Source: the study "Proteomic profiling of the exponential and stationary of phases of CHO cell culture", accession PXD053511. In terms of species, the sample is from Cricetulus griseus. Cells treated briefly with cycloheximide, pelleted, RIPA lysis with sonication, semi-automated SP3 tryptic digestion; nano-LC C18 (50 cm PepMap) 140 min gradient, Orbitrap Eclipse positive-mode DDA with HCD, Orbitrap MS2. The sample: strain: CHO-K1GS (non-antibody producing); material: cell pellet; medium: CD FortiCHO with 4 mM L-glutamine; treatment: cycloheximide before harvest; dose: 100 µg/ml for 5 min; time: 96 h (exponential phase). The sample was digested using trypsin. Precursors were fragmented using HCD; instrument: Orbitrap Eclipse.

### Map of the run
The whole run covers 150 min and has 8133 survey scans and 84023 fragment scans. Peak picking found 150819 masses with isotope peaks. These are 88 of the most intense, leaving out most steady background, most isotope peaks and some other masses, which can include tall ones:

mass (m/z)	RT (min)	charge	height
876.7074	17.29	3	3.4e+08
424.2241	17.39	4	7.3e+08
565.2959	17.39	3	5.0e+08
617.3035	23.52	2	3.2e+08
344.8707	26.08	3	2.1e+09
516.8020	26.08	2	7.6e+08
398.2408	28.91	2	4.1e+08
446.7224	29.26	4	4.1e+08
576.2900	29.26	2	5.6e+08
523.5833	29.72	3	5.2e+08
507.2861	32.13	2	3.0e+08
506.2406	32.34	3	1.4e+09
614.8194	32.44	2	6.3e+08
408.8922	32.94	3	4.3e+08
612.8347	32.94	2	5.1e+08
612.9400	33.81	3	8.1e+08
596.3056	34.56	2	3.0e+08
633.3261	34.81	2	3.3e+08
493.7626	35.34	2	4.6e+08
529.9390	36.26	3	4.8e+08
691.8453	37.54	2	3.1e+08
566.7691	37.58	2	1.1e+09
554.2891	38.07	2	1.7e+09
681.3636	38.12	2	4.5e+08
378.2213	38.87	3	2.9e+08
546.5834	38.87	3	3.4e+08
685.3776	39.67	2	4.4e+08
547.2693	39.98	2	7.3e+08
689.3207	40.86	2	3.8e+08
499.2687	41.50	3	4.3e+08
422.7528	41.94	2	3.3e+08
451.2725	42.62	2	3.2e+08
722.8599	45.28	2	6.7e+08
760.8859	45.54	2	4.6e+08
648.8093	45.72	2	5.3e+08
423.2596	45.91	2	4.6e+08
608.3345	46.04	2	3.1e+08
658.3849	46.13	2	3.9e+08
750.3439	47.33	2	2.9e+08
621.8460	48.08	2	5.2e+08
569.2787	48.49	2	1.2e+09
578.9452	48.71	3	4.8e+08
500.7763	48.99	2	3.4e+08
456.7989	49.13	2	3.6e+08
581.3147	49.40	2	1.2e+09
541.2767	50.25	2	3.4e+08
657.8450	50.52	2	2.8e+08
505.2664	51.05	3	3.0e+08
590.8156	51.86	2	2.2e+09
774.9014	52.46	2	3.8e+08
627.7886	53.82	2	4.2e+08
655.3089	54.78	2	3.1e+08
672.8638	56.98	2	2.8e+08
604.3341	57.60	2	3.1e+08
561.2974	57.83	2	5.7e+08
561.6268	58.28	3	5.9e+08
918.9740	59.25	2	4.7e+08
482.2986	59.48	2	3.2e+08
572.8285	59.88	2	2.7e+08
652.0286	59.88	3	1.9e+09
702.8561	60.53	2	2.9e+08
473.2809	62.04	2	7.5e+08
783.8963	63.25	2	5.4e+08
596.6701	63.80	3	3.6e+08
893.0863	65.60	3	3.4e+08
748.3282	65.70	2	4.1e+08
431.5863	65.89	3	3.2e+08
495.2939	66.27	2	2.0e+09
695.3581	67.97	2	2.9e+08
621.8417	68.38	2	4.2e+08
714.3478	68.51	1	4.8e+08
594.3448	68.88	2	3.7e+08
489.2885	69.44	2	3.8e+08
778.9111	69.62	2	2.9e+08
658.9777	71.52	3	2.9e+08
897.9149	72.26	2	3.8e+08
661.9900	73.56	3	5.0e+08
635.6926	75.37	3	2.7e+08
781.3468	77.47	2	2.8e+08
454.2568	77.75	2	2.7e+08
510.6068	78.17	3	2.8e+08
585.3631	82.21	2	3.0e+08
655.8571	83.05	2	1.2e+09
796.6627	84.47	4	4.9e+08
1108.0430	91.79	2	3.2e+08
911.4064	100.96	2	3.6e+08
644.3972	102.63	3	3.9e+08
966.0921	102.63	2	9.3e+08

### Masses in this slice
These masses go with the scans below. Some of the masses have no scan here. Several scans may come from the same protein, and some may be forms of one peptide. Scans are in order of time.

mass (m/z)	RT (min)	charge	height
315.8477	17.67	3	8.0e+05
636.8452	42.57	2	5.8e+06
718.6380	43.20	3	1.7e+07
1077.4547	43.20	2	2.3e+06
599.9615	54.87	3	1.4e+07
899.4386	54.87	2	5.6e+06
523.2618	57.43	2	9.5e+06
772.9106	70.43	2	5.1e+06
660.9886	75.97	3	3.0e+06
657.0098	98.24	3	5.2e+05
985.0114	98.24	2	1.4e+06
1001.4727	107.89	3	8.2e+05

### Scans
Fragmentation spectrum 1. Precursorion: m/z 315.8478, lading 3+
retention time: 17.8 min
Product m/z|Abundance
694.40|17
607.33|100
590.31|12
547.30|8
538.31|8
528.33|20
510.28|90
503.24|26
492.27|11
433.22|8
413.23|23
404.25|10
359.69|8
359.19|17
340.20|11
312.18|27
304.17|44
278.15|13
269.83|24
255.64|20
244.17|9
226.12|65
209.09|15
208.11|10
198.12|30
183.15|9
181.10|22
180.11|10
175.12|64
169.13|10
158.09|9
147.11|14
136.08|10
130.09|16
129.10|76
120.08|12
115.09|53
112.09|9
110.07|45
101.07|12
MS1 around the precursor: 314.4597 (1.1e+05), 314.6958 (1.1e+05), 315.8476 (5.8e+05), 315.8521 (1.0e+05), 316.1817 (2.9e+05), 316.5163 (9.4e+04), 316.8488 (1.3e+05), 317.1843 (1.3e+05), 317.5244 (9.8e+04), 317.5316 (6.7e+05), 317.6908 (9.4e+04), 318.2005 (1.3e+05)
Peak labels: 101.07 immonium Q | 110.07 immonium H | 112.09 immonium R-NH3 | 158.09 y1-NH3+ | 175.12 y1+ | 183.15 a2+ | 198.12 int(PQ-CO) | 226.12 int(PQ) | 255.64 y4++ | 278.15 y7+++ | 304.17 y5++ | 312.18 y2+ | 359.19 y6-H2O++ | 359.69 y6-NH3++ | 413.23 y3+ | 433.22 int(PPTH) | 492.27 y4-H2O+ | 510.28 y4+ | 590.31 y5-NH3+ | 607.33 y5+
Matches:
1. LPQPPTHR, 99%
From: Cytoplasmic dynein 1 heavy chain 1 (Dync1h1, A0A8C2QIZ6)

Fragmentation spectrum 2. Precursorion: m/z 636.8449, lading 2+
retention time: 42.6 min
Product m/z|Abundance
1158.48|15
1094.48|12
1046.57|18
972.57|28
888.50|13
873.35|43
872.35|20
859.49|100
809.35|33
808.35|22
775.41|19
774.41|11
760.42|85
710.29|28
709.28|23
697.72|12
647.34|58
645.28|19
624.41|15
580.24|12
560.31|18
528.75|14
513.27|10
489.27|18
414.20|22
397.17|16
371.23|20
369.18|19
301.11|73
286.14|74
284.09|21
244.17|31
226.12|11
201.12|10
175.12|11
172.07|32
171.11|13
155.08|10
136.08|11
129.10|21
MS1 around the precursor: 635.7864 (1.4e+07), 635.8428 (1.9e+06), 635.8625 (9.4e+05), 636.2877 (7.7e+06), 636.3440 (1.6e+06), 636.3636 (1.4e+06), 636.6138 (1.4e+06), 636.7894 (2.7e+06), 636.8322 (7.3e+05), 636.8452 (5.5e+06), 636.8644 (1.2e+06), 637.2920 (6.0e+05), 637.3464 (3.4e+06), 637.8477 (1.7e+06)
Peak labels: 129.10 y1-H2O+ | 172.07 b2+ | 201.12 int(LS) | 244.17 y2+ | 284.09 b3-NH3+ | 301.11 b3+ | 371.23 int(VLSA) | 397.17 b4-NH3+ | 414.20 b4+ | 489.27 y5+ | 513.27 b5+ | 560.31 y6+ | 647.34 y7+ | 760.42 y8+ | 859.49 y9+ | 972.57 y10+
Matches:
1. GNEIVLSAGSTPK, 99%
From: Cytoplasmic dynein 1 heavy chain 1 (Dync1h1, A0A8C2QIZ6)
Another precursor seems to contribute: LGDLYEEEM[Oxidation]R, charge 2, m/z 635.79; its peaks: 171.11 b2+ | 175.12 y1+ | 286.14 b3+ | 580.24 y4+ | 709.28 y5+ | 872.35 y6+

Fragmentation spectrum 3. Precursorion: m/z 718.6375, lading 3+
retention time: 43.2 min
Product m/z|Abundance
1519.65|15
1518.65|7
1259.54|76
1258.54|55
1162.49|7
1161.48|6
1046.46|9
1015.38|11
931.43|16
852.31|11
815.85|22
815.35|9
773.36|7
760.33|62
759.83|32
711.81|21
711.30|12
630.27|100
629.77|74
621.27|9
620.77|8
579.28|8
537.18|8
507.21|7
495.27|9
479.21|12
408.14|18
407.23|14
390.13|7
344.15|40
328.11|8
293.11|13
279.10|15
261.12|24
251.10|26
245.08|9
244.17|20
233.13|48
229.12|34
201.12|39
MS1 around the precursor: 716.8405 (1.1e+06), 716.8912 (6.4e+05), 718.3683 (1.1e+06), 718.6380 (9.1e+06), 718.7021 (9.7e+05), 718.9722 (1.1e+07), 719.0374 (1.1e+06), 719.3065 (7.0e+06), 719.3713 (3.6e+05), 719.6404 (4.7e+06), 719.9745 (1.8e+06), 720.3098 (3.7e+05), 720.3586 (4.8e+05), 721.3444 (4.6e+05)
Peak labels: 201.12 a2+ | 229.12 b2+ | 233.13 int(PY-CO) | 244.17 y2+ | 245.08 int(ED) | 251.10 int(DY-CO) | 261.12 int(PY) | 279.10 int(DY) | 293.11 int(YE) | 328.11 int(PDD) | 344.15 b3+ | 390.13 int(EDY-H2O) | 407.23 y3+ | 408.14 int(EDY) | 479.21 a4+ | 507.21 b4+ | 537.18 int(EDYE) | 579.28 y5+ | 620.77 y12-H2O++ | 621.27 y12-H2O++ isotope | 629.77 y12++ | 630.27 y12++ isotope | 711.30 y13++ | 759.83 y14++ | 773.36 y7+ | 815.35 y15-H2O++ | 931.43 y9+ | 1046.46 y10+ | 1161.48 y11+ | 1162.49 y11+ isotope | 1258.54 y12+ | 1259.54 y12+ isotope | 1518.65 y14+
Matches:
1. VEDYEPYPDDGTGHGDYPK, 99%
From: NADH dehydrogenase [ubiquinone] 1 beta subcomplex subunit 8, mitochondrial (Ndufb8, A0A8C2LC04)

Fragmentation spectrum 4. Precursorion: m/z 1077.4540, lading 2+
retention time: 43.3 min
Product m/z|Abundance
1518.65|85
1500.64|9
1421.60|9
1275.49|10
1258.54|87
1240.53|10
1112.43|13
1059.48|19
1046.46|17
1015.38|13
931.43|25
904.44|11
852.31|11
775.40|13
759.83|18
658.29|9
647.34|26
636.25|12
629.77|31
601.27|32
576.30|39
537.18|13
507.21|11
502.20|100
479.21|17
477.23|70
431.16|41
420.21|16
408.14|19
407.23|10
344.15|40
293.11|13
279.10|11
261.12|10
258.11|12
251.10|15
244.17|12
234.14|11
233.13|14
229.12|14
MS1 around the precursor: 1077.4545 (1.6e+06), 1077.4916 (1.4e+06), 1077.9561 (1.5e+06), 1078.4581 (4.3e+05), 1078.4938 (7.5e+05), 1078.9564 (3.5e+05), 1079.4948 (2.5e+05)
Same neutral mass as scan 3, in a different charge state and at about the same time. Recurring here: scan 3's y2+, y3+, y9+, y10+, y12+, y12++, y14+ and y14++.
Peak labels: 229.12 b2+ | 233.13 int(PY-CO) | 244.17 y2+ | 251.10 int(DY-CO) | 261.12 int(PY) | 279.10 int(DY) | 293.11 int(YE) | 344.15 b3+ | 407.23 y3+ | 408.14 int(EDY) | 479.21 a4+ | 507.21 b4+ | 537.18 int(EDYE) | 629.77 y12++ | 636.25 b5+ | 759.83 y14++ | 931.43 y9+ | 1046.46 y10+ | 1240.53 y12-H2O+ | 1258.54 y12+ | 1421.60 y13+ | 1500.64 y14-H2O+ | 1518.65 y14+
Matches:
1. VEDYEPYPDDGTGHGDYPK, 99%
From: NADH dehydrogenase [ubiquinone] 1 beta subcomplex subunit 8, mitochondrial (Ndufb8, A0A8C2LC04)

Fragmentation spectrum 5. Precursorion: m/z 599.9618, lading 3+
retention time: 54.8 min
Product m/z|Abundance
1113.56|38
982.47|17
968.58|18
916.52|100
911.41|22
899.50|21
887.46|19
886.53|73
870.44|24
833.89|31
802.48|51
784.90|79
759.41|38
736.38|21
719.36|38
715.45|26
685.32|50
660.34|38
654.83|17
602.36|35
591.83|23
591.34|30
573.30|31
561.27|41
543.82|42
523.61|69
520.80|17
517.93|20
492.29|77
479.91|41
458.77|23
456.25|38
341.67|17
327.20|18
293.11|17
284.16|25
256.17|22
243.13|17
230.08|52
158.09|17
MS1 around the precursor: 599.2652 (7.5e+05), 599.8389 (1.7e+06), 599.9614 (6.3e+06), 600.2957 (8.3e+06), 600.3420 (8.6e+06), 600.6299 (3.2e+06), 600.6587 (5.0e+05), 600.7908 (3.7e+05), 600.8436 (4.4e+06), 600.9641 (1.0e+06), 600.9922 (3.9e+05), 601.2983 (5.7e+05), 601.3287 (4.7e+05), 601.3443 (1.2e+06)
Peak labels: 230.08 b3+ | 243.13 y2-H2O+ | 327.20 int(PTK) | 456.25 int(PTKE) | 523.61 y13+++ | 561.27 y4+ | 660.34 y5+ | 685.32 b7+ | 736.38 y12++ | 759.41 y6+ | 784.90 y13++ | 833.89 b15++ | 870.44 y7-NH3+ | 887.46 y7+ | 911.41 b9+ | 1113.56 y9+
Matches:
1. GGDPTKEPEQVVHYEI, 99%
From: NADH dehydrogenase [ubiquinone] 1 beta subcomplex subunit 8, mitochondrial (Ndufb8, A0A8C2LC04)

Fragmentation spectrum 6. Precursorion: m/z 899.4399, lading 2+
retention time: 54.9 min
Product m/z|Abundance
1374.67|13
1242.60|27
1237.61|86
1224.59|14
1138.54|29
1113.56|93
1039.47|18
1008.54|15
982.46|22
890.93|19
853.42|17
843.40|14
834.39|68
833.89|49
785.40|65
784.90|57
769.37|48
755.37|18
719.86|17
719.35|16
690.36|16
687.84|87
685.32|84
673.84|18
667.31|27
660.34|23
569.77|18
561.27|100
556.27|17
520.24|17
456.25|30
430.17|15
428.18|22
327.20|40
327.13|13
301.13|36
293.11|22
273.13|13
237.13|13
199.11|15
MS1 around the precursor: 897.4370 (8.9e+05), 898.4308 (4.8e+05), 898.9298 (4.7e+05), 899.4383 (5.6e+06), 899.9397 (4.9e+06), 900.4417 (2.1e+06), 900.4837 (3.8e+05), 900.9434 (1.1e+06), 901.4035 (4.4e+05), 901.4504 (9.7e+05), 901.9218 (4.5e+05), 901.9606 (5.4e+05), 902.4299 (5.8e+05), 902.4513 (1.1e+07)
Same neutral mass as scan 5, in a different charge state and at about the same time. Shared peaks include that scan's b7+, b15++, y4+, y5+, y9+ and y13++.
Peak labels: 199.11 int(PT) | 237.13 int(VH) | 273.13 int(HY-CO) | 293.11 int(YE) | 301.13 int(HY) | 327.13 b4+ | 327.20 int(PTK) | 428.18 b5+ | 430.17 int(HYE) | 456.25 int(PTKE) | 520.24 b10++ | 556.27 b6+ | 561.27 y4+ | 569.77 b11++ | 660.34 y5+ | 667.31 b7-H2O+ | 685.32 b7+ | 687.84 b13++ | 690.36 int(PEQVVH) | 769.37 b14++ | 784.90 y13++ | 785.40 y13++ isotope | 833.89 b15++ | 834.39 b15++ isotope | 890.93 precursor-NH3++ | 1039.47 b10+ | 1113.56 y9+ | 1138.54 b11+ | 1224.59 y10-H2O+ | 1237.61 b12+ | 1242.60 y10+ | 1374.67 b13+
Matches:
1. GGDPTKEPEQVVHYEI, 99%
From: NADH dehydrogenase [ubiquinone] 1 beta subcomplex subunit 8, mitochondrial (Ndufb8, A0A8C2LC04)

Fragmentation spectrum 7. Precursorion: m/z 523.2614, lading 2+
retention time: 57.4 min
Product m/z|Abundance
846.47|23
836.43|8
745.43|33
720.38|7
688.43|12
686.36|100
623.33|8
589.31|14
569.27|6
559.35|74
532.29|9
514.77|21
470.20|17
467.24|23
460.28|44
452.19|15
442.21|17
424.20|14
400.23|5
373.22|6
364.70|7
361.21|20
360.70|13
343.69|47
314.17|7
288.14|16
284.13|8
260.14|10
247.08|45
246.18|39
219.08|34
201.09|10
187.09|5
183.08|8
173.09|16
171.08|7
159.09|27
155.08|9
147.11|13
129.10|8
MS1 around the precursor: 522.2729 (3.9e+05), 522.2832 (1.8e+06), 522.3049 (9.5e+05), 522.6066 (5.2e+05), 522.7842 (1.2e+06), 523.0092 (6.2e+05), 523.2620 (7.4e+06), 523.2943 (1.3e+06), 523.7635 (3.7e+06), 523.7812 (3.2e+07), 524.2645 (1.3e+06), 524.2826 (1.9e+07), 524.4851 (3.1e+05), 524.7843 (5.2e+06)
Peak labels: 219.08 a2+ | 247.08 b2+ | 343.69 y6++ | 400.23 y7++ | 532.29 y4+ | 589.31 y5+ | 686.36 y6+
Matches:
1. DMLPGPYPR, 99%
From: NADH dehydrogenase [ubiquinone] 1 beta subcomplex subunit 8, mitochondrial (Ndufb8, A0A8C2LC04)
Another precursor seems to contribute: EATWVVDVK, charge 2, m/z 523.78; its peaks: 147.11 y1+ | 201.09 b2+ | 246.18 y2+ | 361.21 y3+ | 460.28 y4+ | 559.35 y5+ | 745.43 y6+ | 846.47 y7+

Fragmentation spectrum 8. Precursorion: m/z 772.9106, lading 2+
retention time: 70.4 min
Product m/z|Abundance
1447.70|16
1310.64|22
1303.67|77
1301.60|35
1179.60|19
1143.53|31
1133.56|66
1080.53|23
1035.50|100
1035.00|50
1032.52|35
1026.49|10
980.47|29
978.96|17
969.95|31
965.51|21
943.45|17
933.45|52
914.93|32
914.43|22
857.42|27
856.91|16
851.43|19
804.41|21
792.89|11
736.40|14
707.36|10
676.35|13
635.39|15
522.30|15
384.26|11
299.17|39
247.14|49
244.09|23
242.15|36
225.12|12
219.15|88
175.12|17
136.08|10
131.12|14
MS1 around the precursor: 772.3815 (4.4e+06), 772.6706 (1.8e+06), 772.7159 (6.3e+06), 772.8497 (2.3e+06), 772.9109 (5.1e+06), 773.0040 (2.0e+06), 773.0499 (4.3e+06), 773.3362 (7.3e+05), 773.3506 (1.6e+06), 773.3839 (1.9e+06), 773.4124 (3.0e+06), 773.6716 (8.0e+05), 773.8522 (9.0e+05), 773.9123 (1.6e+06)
Peak labels: 175.12 y1+ | 225.12 b2-NH3+ | 242.15 b2+ | 299.17 b3+ | 676.35 y6+ | 707.36 y13-H2O++ | 804.41 y7+ | 933.45 y8+ | 1032.52 y9+ | 1133.56 y10+ | 1303.67 y12+
Matches:
1. IQGLTVEQAEAVMR, 99%
From: Cytoplasmic dynein 1 heavy chain 1 (Dync1h1, A0A8C2QIZ6)
Another precursor seems to contribute: FVLQDGAHHMVDSNEISFIR, charge 3, m/z 772.38; its peaks: 247.14 b2+ | 522.30 y4+ | 635.39 y5+ | 965.51 y8+ | 1080.53 y9+ | 1179.60 y10+ | 1310.64 y11+ | 1447.70 y12+

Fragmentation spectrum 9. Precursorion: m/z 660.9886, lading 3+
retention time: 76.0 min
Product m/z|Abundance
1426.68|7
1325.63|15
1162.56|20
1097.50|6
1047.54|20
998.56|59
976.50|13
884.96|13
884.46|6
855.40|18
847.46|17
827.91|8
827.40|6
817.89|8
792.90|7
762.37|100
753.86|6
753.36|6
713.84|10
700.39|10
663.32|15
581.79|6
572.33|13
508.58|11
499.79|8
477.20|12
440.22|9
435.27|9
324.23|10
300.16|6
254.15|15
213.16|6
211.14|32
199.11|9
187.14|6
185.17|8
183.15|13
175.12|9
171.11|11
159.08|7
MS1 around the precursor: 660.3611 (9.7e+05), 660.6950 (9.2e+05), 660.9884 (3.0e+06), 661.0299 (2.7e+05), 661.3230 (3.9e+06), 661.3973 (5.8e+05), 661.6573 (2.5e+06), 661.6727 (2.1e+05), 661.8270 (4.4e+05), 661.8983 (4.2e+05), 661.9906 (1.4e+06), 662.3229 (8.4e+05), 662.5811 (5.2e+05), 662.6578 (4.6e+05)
Peak labels: 159.08 b2+ | 171.11 int(LG) | 175.12 y1+ | 199.11 int(PT) | 254.15 b3-H2O+ | 300.16 int(LGE) | 435.27 y3+ | 440.22 b5-H2O+ | 477.20 int(PTYD) | 572.33 y4+ | 581.79 y9++ | 663.32 y10++ | 700.39 y5+ | 713.84 y11++ | 753.36 y12-H2O++ | 753.86 y12-H2O++ isotope | 762.37 y12++ | 817.89 y13-H2O++ | 847.46 y6+ | 855.40 y14++ | 976.50 y7+ | 1047.54 y8+ | 1162.56 y9+ | 1325.63 y10+ | 1426.68 y11+
Matches:
1. GTLGEPTYDAEFQHFLR, 99%
From: Cytoplasmic dynein 1 heavy chain 1 (Dync1h1, A0A8C2QIZ6)

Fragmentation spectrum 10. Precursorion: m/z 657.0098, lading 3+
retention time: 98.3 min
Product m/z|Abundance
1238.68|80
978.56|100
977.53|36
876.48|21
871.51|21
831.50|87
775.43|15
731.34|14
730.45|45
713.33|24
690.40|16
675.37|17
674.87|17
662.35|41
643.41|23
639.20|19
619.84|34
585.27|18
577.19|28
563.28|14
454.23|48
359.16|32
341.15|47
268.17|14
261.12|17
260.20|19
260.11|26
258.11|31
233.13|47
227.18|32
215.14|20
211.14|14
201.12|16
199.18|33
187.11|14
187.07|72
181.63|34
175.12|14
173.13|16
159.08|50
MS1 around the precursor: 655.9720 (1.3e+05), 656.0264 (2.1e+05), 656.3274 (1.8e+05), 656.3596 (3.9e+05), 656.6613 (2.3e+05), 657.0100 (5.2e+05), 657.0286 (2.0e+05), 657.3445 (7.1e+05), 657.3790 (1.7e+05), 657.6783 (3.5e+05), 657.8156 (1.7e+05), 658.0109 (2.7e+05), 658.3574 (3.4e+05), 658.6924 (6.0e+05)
Peak labels: 159.08 a2+ | 187.07 b2+ | 215.14 int(TI) | 233.13 int(PY-CO) | 258.11 b3+ | 260.11 int(MQ) | 260.20 y2+ | 261.12 int(PY) | 341.15 b4-H2O+ | 359.16 b4+ | 454.23 b5-H2O+ | 585.27 b6-H2O+ | 619.84 y11++ | 643.41 y6+ | 674.87 y12-H2O++ | 675.37 y12-H2O++ isotope | 713.33 b7-H2O+ | 730.45 y7+ | 731.34 b7+ | 831.50 y8+ | 978.56 y9+ | 1238.68 y11+
Matches:
1. DAATIMQPYFTSNGLVIK, 99%
From: Cytoplasmic dynein 1 heavy chain 1 (Dync1h1, A0A8C2QIZ6)

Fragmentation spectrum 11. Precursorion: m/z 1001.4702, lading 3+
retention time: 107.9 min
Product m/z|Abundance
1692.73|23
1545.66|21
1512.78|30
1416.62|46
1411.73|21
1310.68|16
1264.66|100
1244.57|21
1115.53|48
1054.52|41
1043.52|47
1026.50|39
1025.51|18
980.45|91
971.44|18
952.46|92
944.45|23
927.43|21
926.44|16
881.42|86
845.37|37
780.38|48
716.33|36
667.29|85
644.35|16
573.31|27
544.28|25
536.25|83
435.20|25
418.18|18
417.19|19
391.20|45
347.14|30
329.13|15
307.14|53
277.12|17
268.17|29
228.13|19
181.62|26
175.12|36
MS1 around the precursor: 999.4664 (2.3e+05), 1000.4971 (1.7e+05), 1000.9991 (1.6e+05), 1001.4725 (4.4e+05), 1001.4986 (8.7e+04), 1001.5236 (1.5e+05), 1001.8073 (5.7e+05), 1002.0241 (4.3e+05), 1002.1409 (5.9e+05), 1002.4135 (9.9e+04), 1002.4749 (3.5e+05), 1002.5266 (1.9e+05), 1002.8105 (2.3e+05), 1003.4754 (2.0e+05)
Peak labels: 268.17 int(PGL) | 277.12 int(FE) | 307.14 y2+ | 329.13 b3-H2O+ | 347.14 b3+ | 417.19 y3-H2O+ | 418.18 y3-NH3+ | 435.20 y3+ | 536.25 y4+ | 544.28 int(PGLFE) | 573.31 b5+ | 644.35 b6+ | 667.29 y5+ | 780.38 y6+ | 881.42 y7+ | 926.44 b9-H2O+ | 927.43 b9-NH3+ | 944.45 b9+ | 952.46 y8+ | 971.44 y17-H2O++ | 980.45 y17++ | 1025.51 b10-H2O+ | 1026.50 b10-NH3+ | 1043.52 b10+ | 1115.53 y9+ | 1244.57 y10+ | 1310.68 b13+ | 1416.62 y12+ | 1545.66 y13+ | 1692.73 y14+
Matches:
1. MNTLLANGEVPGLFEGDEYATLMTQC[Carbamidomethyl]K, 99%
From: Cytoplasmic dynein 1 heavy chain 1 (Dync1h1, A0A8C2QIZ6)
Another precursor seems to contribute: NLYVTFPIPDLQQYYK, charge 2, m/z 1001.52; its peaks: 228.13 b2+ | 391.20 b3+ | 1054.52 y8+ | 1264.66 y10+ | 1411.73 y11+ | 1512.78 y12+

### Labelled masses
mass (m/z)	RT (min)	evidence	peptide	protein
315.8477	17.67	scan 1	LPQPPTHR	Dync1h1
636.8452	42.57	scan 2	GNEIVLSAGSTPK	Dync1h1
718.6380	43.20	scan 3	VEDYEPYPDDGTGHGDYPK	Ndufb8
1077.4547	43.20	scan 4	VEDYEPYPDDGTGHGDYPK	Ndufb8
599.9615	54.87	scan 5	GGDPTKEPEQVVHYEI	Ndufb8
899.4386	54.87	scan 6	GGDPTKEPEQVVHYEI	Ndufb8
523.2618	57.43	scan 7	DMLPGPYPR	Ndufb8
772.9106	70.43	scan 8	IQGLTVEQAEAVMR	Dync1h1
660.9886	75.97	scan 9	GTLGEPTYDAEFQHFLR	Dync1h1
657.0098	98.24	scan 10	DAATIMQPYFTSNGLVIK	Dync1h1
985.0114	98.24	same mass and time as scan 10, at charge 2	DAATIMQPYFTSNGLVIK	Dync1h1
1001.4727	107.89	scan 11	MNTLLANGEVPGLFEGDEYATLMTQC[Carbamidomethyl]K	Dync1h1

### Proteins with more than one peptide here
- Scans 1, 2, 8, 9, 10 and 11: 6 peptides of Cytoplasmic dynein 1 heavy chain 1 (Dync1h1, A0A8C2QIZ6). These scans cover residues 2422-2439, 3012-3038, 3137-3144 and 3898-3941 of its 4650 residues.
- Scans 3, 4, 5, 6 and 7: 3 peptides of NADH dehydrogenase [ubiquinone] 1 beta subcomplex subunit 8, mitochondrial (Ndufb8, A0A8C2LC04). These scans cover residues 35-43, 59-77 and 171-186 of its 186 residues.